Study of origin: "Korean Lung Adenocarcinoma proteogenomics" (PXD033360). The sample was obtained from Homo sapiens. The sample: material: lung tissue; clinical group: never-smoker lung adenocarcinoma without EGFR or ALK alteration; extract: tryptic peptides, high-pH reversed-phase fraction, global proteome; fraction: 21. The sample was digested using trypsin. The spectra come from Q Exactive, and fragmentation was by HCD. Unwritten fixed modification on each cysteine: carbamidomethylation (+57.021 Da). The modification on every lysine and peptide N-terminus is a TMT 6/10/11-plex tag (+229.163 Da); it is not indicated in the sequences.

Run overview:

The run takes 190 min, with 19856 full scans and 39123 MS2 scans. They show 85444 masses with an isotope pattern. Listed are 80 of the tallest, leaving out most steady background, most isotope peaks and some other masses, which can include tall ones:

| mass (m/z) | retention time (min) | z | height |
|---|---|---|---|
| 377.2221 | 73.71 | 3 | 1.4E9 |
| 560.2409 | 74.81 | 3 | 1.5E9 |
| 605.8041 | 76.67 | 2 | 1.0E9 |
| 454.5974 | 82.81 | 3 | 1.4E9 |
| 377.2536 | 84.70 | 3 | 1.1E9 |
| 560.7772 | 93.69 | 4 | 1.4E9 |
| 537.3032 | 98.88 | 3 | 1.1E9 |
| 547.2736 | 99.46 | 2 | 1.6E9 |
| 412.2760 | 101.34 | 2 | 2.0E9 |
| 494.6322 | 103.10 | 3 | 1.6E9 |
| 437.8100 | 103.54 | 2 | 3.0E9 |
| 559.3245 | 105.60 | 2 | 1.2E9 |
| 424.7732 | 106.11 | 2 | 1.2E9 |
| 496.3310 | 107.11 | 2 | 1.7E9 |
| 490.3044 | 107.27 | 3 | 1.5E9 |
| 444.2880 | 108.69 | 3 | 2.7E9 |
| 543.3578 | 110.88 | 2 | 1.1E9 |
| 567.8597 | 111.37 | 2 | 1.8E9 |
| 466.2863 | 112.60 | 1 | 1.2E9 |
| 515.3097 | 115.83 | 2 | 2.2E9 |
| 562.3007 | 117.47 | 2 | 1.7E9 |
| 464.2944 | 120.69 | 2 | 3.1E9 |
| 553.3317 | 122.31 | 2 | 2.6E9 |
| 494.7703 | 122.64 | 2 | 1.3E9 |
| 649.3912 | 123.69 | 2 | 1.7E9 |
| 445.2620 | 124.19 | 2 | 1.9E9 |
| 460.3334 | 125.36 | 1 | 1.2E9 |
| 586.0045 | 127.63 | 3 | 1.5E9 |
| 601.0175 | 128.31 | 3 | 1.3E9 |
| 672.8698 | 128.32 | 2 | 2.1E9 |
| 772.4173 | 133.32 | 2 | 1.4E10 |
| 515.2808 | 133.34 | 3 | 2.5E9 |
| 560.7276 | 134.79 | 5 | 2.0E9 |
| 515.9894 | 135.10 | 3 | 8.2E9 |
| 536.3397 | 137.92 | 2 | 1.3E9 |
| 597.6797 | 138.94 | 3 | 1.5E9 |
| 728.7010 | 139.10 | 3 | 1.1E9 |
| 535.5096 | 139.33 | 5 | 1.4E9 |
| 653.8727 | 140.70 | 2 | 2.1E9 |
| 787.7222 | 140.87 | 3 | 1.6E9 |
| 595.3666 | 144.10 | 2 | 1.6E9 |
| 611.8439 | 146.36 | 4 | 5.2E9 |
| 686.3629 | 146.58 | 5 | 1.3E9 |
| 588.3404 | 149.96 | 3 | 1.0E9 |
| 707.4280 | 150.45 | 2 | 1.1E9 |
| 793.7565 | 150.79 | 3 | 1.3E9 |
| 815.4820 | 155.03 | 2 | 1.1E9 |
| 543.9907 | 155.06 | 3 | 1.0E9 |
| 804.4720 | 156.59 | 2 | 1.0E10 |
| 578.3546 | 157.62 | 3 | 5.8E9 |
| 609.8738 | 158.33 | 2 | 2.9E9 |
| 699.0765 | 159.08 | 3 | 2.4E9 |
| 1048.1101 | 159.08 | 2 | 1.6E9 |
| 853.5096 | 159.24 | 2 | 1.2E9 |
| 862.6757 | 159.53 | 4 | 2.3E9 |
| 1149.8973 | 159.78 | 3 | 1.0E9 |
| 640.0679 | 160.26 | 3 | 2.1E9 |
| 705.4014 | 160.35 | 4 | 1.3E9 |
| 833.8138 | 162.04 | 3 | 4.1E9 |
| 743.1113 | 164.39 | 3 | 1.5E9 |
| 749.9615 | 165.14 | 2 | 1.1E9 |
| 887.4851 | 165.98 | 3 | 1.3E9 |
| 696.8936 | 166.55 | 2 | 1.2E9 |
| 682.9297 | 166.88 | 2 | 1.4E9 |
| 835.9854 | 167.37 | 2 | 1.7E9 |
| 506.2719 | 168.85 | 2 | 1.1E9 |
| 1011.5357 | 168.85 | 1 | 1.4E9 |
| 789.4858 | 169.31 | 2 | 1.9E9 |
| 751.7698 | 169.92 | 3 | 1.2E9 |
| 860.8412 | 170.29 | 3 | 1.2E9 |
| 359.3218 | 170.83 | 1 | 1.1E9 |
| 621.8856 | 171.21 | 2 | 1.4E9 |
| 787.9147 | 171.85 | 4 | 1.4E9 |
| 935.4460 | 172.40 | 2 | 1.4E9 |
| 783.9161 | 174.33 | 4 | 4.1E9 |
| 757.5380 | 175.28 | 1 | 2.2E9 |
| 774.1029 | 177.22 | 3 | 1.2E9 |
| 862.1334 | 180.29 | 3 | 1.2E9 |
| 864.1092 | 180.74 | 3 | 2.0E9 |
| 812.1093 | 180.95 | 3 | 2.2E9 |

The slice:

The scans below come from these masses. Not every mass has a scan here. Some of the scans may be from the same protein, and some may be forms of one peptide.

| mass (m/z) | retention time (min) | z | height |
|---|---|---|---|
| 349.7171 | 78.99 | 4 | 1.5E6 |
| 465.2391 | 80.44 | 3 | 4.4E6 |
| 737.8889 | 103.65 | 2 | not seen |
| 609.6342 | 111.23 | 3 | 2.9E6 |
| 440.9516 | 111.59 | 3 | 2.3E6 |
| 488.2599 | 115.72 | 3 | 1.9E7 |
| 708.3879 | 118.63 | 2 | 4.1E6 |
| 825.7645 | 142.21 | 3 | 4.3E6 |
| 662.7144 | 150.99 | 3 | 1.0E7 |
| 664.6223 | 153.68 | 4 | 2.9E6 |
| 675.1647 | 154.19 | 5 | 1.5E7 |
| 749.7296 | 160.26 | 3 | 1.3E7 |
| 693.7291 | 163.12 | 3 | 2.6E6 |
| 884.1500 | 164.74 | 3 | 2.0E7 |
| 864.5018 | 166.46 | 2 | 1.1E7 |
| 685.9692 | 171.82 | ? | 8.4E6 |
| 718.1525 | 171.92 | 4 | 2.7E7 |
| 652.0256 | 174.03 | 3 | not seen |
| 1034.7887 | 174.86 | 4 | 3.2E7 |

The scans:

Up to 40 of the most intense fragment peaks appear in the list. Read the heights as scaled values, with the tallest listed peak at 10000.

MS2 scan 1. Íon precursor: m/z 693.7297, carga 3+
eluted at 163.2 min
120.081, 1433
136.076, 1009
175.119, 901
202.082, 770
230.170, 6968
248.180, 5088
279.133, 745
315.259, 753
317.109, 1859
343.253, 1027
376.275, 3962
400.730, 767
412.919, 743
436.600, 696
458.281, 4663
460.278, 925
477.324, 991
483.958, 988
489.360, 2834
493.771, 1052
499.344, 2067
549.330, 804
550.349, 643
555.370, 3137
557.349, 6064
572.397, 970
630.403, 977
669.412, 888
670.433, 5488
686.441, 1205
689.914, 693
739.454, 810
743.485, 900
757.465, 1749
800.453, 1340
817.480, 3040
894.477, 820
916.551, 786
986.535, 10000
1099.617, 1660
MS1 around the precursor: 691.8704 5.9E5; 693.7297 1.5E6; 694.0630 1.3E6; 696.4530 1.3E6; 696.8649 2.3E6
Labelled peaks:
  202.082 int. SN
  230.170 cleaved tag
  315.259 a1
  317.109 int. SND
  343.253 b1
  376.275 y1
  458.281 b2
  489.360 y2
  557.349 b3
  670.433 b4
  739.454 b5-H2O
  757.465 b5
  817.480 y5-CH4SO
  916.551 y6-CH4SO
  986.535 b7
  1099.617 b8
Proposed peptides:
1. LDVLSNDLVM[Oxidation]NMLK: fair, 65%
2. LDVLSNDLVMNM[Oxidation]LK: speculative, 25%
The doubt is over which residue is modified.
Protein: Fructose-1,6-bisphosphatase 1 (FBP1, P09467)

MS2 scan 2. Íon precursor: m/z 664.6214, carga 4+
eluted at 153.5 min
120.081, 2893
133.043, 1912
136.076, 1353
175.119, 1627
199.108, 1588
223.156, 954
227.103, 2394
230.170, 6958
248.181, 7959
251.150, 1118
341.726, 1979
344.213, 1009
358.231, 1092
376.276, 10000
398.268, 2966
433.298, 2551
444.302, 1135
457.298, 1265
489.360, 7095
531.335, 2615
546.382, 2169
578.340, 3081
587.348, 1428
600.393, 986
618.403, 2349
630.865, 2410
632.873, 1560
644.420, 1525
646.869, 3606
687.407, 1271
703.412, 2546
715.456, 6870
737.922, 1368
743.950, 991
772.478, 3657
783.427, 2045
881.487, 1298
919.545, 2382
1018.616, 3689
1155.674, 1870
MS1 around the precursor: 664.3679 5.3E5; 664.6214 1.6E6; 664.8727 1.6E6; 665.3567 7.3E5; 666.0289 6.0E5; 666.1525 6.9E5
Labelled peaks:
  120.081 F immonium
  133.043 C(cam) immonium
  199.108 int. PE-CO
  223.156 int. HI-CO
  227.103 int. PE
  230.170 cleaved tag
  251.150 int. HI
  358.231 y4++
  376.276 y1
  444.302 b2
  489.360 y2
  531.335 b3
  578.340 b8++
  600.393 y3-H2O
  618.403 y3
  644.420 b4
  646.869 b9++
  703.412 b10++
  715.456 y4
  772.478 b5
  783.427 b11++
  881.487 b13-H2O++
  919.545 b6
  1018.616 b7
  1155.674 b8
Proposed peptides:
1. TLSLQFVHHICITCPEIK picked at isotope +1: firm, 99%
Protein: Proteasome adapter and scaffold protein ECM29 (ECPAS, Q5VYK3)

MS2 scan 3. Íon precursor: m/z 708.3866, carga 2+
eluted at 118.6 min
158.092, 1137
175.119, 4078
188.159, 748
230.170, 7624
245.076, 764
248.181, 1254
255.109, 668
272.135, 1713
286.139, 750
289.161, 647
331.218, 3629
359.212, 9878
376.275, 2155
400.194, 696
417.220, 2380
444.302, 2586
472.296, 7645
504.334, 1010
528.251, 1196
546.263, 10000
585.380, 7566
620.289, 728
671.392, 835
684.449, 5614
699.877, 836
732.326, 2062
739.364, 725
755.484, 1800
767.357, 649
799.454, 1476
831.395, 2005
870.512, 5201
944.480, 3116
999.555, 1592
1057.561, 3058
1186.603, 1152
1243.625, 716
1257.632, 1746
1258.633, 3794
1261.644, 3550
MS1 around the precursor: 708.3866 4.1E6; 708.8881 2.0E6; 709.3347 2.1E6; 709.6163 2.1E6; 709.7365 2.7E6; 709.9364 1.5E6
Labelled peaks:
  158.092 y1-NH3
  175.119 y1
  230.170 cleaved tag
  245.076 int. DE
  272.135 y2-NH3
  286.139 int. VAD
  289.161 y2
  331.218 a1
  359.212 b1
  400.194 y3-NH3
  417.220 y3
  444.302 a2
  472.296 b2
  528.251 y4-H2O
  546.263 y4
  585.380 b3
  684.449 b4
  699.877 prec-NH3++
  732.326 y6
  755.484 b5
  831.395 y7
  870.512 b6
  944.480 y8
  999.555 b7
  1057.561 y9
Proposed peptides:
1. EILVADEQNR: firm, 99%
Protein: E3 ubiquitin-protein ligase TRIM56 (TRIM56, Q9BRZ2)

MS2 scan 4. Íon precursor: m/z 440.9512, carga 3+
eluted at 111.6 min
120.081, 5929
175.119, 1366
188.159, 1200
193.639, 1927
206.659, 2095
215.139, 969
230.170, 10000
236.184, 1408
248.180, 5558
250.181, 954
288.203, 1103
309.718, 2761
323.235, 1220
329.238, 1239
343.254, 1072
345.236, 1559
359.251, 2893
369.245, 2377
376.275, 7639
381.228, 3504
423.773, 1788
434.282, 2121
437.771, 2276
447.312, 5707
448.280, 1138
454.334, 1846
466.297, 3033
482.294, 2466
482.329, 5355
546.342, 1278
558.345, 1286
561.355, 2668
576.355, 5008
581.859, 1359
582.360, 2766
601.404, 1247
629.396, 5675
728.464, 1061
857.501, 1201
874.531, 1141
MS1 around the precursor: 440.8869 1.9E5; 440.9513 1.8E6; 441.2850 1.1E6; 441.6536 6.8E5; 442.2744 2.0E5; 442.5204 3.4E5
Labelled peaks:
  120.081 F immonium
  193.639 b1++
  230.170 cleaved tag
  250.181 b2++
  359.251 y1-NH3
  376.275 y1
  437.771 b5++
  447.312 y2
  482.329 b2-NH3
  558.345 y3-H2O
  576.355 y3
  629.396 b3-NH3
  728.464 b4-NH3
  857.501 b5-NH3
  874.531 b5
Proposed peptides:
1. RIFVEAK: firm, 99%
Protein: Mitogen-activated protein kinase kinase kinase 2 (MAP3K2, Q9Y2U5)

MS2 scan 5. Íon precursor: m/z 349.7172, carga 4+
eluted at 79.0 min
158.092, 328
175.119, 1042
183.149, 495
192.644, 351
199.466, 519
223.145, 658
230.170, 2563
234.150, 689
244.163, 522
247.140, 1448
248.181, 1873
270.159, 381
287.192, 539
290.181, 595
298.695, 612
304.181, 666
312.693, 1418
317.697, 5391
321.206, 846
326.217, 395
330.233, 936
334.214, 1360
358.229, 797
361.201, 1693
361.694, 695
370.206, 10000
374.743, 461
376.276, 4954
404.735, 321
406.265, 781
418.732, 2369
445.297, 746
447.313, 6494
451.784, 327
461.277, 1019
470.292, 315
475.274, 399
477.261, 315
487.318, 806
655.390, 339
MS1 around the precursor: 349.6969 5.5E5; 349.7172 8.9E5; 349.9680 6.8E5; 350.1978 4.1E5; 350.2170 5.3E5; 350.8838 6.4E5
Labelled peaks:
  230.170 cleaved tag
  244.163 b2++
  247.140 b4+++
  304.181 b3-NH3++
  312.693 b3++
  361.201 b4-H2O++
  361.694 b4-NH3++
  370.206 b4++
  376.276 y1
  418.732 b5++
  447.313 y2
  470.292 b2-NH3
  475.274 b6++
  487.318 b2
Proposed peptides:
1. TRHDPLAK: firm, 99%
Protein: Small ribosomal subunit protein mS26 (MRPS26, Q9BYN8)

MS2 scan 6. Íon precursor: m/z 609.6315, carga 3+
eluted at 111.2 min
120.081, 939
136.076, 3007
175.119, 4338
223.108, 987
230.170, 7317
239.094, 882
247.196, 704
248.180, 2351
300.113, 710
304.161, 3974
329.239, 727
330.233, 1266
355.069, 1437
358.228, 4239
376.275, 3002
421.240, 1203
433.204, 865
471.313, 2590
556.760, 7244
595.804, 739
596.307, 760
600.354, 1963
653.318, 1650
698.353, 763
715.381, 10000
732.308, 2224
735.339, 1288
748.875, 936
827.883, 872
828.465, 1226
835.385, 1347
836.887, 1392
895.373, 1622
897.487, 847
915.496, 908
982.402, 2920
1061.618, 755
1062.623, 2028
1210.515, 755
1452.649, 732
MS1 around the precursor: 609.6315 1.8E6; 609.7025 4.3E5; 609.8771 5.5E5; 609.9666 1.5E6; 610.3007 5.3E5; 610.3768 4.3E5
Labelled peaks:
  136.076 Y immonium
  175.119 y1
  230.170 cleaved tag
  304.161 y2
  330.233 a1
  358.228 b1
  433.204 y3
  471.313 b2
  556.760 y8++
  600.354 b3
  698.353 b4-NH3
  715.381 b4
  732.308 y5-NH3
  735.339 y11++
  828.465 b5
  895.373 y6-NH3
  897.487 b6-H2O
  915.496 b6
  982.402 y7-NH3
  1210.515 y9-NH3
  1452.649 y11-NH3
Proposed peptides:
1. QLEDLSYCREER: good, 90%
Protein: Nuclear pore complex protein Nup88 (NUP88, Q99567)

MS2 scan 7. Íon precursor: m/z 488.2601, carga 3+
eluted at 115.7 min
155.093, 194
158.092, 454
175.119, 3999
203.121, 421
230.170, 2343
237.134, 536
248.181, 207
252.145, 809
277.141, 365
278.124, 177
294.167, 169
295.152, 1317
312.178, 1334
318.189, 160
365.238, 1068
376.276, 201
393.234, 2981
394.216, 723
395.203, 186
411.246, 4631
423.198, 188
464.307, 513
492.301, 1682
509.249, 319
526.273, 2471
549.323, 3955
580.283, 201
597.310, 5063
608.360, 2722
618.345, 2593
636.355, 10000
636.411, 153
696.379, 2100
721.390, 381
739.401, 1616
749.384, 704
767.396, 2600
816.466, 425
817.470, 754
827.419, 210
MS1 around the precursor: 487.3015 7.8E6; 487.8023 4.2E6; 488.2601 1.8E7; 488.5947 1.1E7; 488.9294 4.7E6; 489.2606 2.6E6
Labelled peaks:
  158.092 y1-NH3
  175.119 y1
  230.170 cleaved tag
  237.134 int. VH
  294.167 y2-H2O
  295.152 y2-NH3
  312.178 y2
  365.238 a1
  393.234 b1
  394.216 y3-NH3
  411.246 y3
  423.198 int. ADVH
  464.307 a2
  492.301 b2
  509.249 y4-NH3
  526.273 y4
  549.323 b3
  580.283 y5-NH3
  597.310 y5
  608.360 a4
  618.345 b4-H2O
  636.355 b4
  696.379 y6
  739.401 a5
  749.384 b5-H2O
  767.396 b5
  827.419 y7
Proposed peptides:
1. YVGSMVADVHR: firm, 99%
Protein: Fructose-1,6-bisphosphatase 1 (FBP1, P09467) (or a close relative)

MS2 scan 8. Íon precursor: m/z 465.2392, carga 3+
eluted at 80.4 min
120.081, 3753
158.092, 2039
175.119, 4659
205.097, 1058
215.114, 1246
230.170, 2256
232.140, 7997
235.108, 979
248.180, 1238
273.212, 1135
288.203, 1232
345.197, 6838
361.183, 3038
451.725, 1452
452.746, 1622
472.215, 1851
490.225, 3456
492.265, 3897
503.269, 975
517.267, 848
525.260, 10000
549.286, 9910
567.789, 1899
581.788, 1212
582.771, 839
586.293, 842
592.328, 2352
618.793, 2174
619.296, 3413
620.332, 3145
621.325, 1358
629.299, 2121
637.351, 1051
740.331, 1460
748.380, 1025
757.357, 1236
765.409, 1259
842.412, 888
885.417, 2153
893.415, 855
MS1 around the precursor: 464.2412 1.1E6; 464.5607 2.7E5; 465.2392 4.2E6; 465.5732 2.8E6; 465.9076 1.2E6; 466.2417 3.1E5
Labelled peaks:
  120.081 F immonium
  158.092 y1-NH3
  175.119 y1
  205.097 int. FG
  215.114 y2-NH3
  230.170 cleaved tag
  232.140 y2
  345.197 b1
  361.183 y3
  451.725 y8++
  452.746 b6++
  472.215 y4-H2O
  490.225 y4
  492.265 b2
  517.267 b7++
  525.260 y9++
  549.286 b3
  581.788 b8++
  629.299 y5-NH3
  748.380 b5
  757.357 y6-NH3
  885.417 y8-NH3
Proposed peptides:
1. DFGAQREEGR: firm, 99%
Protein: 28S rRNA (cytosine(4447)-C(5))-methyltransferase (NOP2, P46087)

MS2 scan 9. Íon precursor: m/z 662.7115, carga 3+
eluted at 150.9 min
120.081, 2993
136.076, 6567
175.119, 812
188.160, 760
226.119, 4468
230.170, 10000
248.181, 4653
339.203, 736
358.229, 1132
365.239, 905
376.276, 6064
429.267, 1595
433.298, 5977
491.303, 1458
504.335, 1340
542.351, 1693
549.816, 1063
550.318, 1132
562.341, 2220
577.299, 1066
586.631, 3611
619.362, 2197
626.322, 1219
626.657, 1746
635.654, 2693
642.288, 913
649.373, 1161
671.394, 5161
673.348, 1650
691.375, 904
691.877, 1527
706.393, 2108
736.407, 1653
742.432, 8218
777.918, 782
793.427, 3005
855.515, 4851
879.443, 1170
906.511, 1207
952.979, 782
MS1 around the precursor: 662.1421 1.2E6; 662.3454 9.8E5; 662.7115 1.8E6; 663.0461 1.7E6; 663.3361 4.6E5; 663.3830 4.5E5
Labelled peaks:
  226.119 int. PQ
  230.170 cleaved tag
  339.203 int. LPQ
  358.229 b1
  376.276 y1
  429.267 b2
  491.303 y2
  542.351 b3
  562.341 y3
  619.362 y4
  649.373 y11-H2O++
  671.394 b4
  706.393 y5
  742.432 b5
  793.427 y6
  855.515 b6
  906.511 y7
Proposed peptides:
1. QALEALPQLSSGADK: firm, 99%
Protein: Exocyst complex component 2 (EXOC2, Q96KP1)

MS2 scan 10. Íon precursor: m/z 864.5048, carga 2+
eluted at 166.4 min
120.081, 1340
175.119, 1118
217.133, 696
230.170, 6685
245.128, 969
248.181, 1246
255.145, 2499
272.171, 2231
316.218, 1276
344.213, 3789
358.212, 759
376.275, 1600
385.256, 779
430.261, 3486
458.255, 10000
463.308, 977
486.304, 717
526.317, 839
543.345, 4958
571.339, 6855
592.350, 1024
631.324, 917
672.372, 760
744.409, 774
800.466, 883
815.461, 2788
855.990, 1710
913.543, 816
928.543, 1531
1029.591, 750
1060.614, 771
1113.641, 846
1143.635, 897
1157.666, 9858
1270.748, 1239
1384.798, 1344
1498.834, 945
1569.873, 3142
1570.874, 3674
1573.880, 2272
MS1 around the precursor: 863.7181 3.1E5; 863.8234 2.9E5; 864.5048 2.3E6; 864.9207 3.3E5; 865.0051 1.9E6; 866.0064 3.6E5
Labelled peaks:
  120.081 F immonium
  175.119 y1
  217.133 int. PF-CO
  230.170 cleaved tag
  245.128 int. PF
  255.145 y2-NH3
  272.171 y2
  316.218 a1
  344.213 b1
  358.212 int. LPF
  385.256 y3
  430.261 a2
  458.255 b2
  486.304 y4
  543.345 a3
  571.339 b3
  672.372 int. PFLTNV
  800.466 y7
  815.461 b5
  855.990 prec-NH3++
  913.543 y8
  928.543 b6
  1029.591 b7
  1060.614 y9
  1143.635 b8
  1157.666 y10
  1270.748 y11
  1384.798 y12
Proposed peptides:
1. NNLPFLTNVTLPR: firm, 99%
Protein: Acyl-CoA:lysophosphatidylglycerol acyltransferase 1 (LPGAT1, Q92604)

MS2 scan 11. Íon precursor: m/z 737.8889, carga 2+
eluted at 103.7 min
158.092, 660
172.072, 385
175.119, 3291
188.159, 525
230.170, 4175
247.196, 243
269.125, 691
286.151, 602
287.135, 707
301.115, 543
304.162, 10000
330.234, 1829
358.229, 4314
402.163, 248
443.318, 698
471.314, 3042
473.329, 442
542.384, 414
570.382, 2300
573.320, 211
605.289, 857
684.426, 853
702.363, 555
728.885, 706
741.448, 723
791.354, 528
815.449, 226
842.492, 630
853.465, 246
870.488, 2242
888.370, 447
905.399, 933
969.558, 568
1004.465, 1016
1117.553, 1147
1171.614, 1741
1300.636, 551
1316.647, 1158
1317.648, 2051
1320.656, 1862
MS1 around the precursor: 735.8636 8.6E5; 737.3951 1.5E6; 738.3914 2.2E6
Labelled peaks:
  158.092 y1-NH3
  172.072 int. NG
  175.119 y1
  230.170 cleaved tag
  286.151 y2-H2O
  287.135 y2-NH3
  301.115 int. NGE
  304.162 y2
  330.234 a1
  358.229 b1
  402.163 y3-NH3
  443.318 a2
  471.314 b2
  542.384 a3
  570.382 b3
  605.289 y5
  684.426 b4
  728.885 prec-H2O++
  741.448 b5
  791.354 y7
  842.492 a6
  853.465 b6-NH3
  870.488 b6
  888.370 y8-NH3
  905.399 y8
  969.558 b7
  1004.465 y9
  1117.553 y10
  1171.614 b9
Proposed peptides:
1. QLVNGEVSDER: firm, 99%
Protein: Remodeling and spacing factor 1 (RSF1, Q96T23)

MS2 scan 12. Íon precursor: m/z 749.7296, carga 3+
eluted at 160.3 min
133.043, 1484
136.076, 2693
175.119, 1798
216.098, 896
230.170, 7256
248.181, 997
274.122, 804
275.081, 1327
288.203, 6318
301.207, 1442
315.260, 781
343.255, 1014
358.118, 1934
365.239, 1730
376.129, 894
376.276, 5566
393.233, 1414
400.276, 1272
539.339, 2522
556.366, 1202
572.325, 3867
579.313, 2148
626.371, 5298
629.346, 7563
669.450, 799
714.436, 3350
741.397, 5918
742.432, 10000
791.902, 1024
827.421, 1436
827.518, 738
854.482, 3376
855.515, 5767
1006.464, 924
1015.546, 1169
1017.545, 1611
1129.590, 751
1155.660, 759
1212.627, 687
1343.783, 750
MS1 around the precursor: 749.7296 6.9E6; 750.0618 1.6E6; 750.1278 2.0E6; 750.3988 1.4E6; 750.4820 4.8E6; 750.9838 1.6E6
Labelled peaks:
  133.043 C(cam) immonium
  136.076 Y immonium
  216.098 int. NT
  230.170 cleaved tag
  274.122 int. LC
  275.081 int. CN
  301.207 b1
  358.118 int. CNT-H2O
  376.129 int. CNT
  376.276 y1
  400.276 b2
  539.339 y2
  572.325 b4
  626.371 y3
  629.346 b5
  714.436 a6
  741.397 y4
  742.432 b6
  827.518 a7
  854.482 y5
  855.515 b7
  1015.546 b8
  1017.545 y6
  1129.590 b9
  1212.627 b10-H2O
Proposed peptides:
1. AVGDGILCNTYIDSYK: firm, 99%
Protein: Programmed cell death protein 4 (PDCD4, Q53EL6)

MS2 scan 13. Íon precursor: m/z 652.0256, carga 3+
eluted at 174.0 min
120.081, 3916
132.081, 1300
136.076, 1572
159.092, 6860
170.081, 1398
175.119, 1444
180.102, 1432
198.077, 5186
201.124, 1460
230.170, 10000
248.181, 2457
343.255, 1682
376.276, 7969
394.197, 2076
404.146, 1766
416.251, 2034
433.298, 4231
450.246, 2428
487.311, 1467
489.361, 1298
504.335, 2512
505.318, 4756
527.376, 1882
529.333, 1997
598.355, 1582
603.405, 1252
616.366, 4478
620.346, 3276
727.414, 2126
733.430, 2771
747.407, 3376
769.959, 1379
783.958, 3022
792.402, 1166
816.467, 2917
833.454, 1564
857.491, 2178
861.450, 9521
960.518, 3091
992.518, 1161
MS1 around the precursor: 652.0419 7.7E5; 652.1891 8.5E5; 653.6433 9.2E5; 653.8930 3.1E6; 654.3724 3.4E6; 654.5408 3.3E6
Labelled peaks:
  159.092 W immonium
  201.124 int. LS
  230.170 cleaved tag
  376.276 y1
  416.251 b1
  487.311 y2-H2O
  505.318 y2
  529.333 b2
  598.355 b3-H2O
  616.366 b3
  620.346 y3
  733.430 y4
  747.407 b4
  816.467 y5-CH4SO
  833.454 a5
  861.450 b5
  960.518 b6
Proposed peptides:
1. WLSMNVLM[Oxidation]LDEK picked at isotope +1: firm, 99%
Protein: Glycine amidinotransferase, mitochondrial (GATM, P50440)

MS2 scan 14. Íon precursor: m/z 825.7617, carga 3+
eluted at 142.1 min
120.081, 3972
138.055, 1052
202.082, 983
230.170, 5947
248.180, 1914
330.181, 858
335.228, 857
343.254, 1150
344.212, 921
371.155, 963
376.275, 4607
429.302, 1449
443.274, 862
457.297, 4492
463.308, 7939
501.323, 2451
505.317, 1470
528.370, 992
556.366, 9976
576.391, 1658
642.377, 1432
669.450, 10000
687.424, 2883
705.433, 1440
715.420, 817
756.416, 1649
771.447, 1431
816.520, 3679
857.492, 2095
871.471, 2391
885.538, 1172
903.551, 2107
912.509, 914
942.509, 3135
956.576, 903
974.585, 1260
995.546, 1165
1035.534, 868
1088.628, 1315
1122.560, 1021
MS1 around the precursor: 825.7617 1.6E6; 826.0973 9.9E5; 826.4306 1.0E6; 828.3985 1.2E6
Labelled peaks:
  120.081 F immonium
  202.082 int. NS
  230.170 cleaved tag
  344.212 b2
  376.275 y1
  429.302 a3
  457.297 b3
  463.308 y2
  528.370 a4
  556.366 b4
  576.391 y3
  669.450 b5
  687.424 y4-H2O
  705.433 y4
  816.520 b6
  885.538 b7-H2O
  903.551 b7
  956.576 b8-H2O
  974.585 b8
  1035.534 y7-CH4SO
  1088.628 b9
  1122.560 y8-CH4SO
Proposed peptides:
1. GGLVLFSANSNSSCM[Oxidation]ELSK: firm, 99%
Protein: Phosphoribosyl pyrophosphate synthase-associated protein 2 (PRPSAP2, O60256)

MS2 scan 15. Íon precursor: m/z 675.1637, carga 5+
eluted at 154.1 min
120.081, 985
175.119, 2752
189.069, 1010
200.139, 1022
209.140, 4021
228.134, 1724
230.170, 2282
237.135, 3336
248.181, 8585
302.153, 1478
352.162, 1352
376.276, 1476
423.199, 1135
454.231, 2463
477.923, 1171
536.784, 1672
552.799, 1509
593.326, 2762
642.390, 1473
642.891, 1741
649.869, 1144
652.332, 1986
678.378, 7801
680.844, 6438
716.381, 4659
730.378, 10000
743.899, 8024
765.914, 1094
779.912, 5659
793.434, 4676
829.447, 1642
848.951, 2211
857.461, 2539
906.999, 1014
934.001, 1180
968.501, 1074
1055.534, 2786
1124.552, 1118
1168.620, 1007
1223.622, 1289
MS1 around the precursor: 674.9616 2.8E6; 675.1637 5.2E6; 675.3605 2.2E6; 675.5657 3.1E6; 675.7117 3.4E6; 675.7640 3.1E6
Labelled peaks:
  175.119 y1
  189.069 int. MG
  200.139 int. LN-CO
  228.134 int. LN
  230.170 cleaved tag
  302.153 int. MGL
  423.199 int. VDAH
  454.231 b11+++
  536.784 y9++
  593.326 y10++
  649.869 y11++
  652.332 b10++
  678.378 y12++
  680.844 b11++
  730.378 b12++
  743.899 y13++
  779.912 b13++
  793.434 y14++
  829.447 b14++
  848.951 y15-NH3++
  857.461 y15++
  906.999 y16++
  934.001 b16-H2O++
  968.501 y8-NH3
  1055.534 y9-NH3
  1168.620 y10-NH3
Proposed peptides:
1. HVDAHATLNDGVVVQVMGLLSNNNQALRR picked at isotope +1: good, 90%
Protein: Ras GTPase-activating protein-binding protein 1 (G3BP1, Q13283)

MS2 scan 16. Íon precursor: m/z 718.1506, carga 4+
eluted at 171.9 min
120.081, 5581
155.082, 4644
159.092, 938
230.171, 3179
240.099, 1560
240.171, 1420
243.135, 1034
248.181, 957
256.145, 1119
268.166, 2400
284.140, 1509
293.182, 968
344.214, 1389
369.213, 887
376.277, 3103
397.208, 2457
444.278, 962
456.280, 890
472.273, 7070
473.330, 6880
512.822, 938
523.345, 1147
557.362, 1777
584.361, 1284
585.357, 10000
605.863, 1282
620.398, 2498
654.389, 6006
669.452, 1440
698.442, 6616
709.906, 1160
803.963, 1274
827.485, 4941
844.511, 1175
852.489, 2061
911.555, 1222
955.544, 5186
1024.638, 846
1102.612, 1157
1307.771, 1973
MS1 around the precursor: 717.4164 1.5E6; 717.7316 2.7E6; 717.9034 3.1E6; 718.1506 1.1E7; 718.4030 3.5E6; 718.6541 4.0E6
Labelled peaks:
  120.081 F immonium
  155.082 int. PG
  159.092 W immonium
  230.171 cleaved tag
  243.135 int. IE
  256.145 int. PW-CO
  268.166 int. PGI
  284.140 int. PW
  344.214 b1
  376.277 y1
  397.208 int. PGIE
  444.278 a2
  472.273 b2
  473.330 y2
  557.362 a3
  585.357 b3
  669.452 y4-CH4SO
  698.442 b4
  827.485 b5
  911.555 y6-CH4SO
  955.544 b6
  1024.638 y7-CH4SO
  1102.612 b7
  1307.771 y9-CH4SO
Proposed peptides:
1. NQLIEQFPGIEPWLNQIM[Oxidation]PK: good, 90%
Protein: Malignant T-cell-amplified sequence 1 (MCTS1, Q9ULC4)

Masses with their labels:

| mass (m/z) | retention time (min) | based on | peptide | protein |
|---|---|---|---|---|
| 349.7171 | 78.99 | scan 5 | TRHDPLAK | MRPS26 |
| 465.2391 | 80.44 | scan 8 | DFGAQREEGR | NOP2 |
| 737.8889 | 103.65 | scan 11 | QLVNGEVSDER | RSF1 |
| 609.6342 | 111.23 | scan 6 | QLEDLSYCREER | NUP88 |
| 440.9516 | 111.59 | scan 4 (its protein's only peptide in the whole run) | RIFVEAK | MAP3K2 (rests on one peptide) |
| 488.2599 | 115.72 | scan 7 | YVGSMVADVHR | FBP1 (or a close relative) |
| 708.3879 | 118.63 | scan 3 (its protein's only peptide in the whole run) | EILVADEQNR | TRIM56 (rests on one peptide) |
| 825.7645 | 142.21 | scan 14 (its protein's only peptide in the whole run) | GGLVLFSANSNSSCM[Oxidation]ELSK | PRPSAP2 (rests on one peptide) |
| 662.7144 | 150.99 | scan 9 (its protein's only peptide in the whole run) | QALEALPQLSSGADK | EXOC2 (rests on one peptide) |
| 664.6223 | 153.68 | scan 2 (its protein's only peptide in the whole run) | TLSLQFVHHICITCPEIK picked at isotope +1 | ECPAS (rests on one peptide) |
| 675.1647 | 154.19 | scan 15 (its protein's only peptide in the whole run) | HVDAHATLNDGVVVQVMGLLSNNNQALRR picked at isotope +1 | G3BP1 (rests on one peptide) |
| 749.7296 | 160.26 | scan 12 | AVGDGILCNTYIDSYK | PDCD4 |
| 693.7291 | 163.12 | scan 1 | LDVLSNDLVM[Oxidation]NMLK (site uncertain) | FBP1 |
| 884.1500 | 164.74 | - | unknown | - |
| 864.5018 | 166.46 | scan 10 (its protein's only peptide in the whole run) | NNLPFLTNVTLPR | LPGAT1 (rests on one peptide) |
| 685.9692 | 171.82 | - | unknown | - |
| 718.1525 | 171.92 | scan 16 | NQLIEQFPGIEPWLNQIM[Oxidation]PK | MCTS1 |
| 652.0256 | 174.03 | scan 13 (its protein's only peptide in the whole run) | WLSMNVLM[Oxidation]LDEK picked at isotope +1 | GATM (rests on one peptide) |
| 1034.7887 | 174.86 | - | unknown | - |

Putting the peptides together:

- Scans 1 and 7: 2 peptides of Fructose-1,6-bisphosphatase 1 (FBP1, P09467). These scans cover residues 74-87 and 245-255 of its 338 residues. 1 of the peptides could also come from a close relative.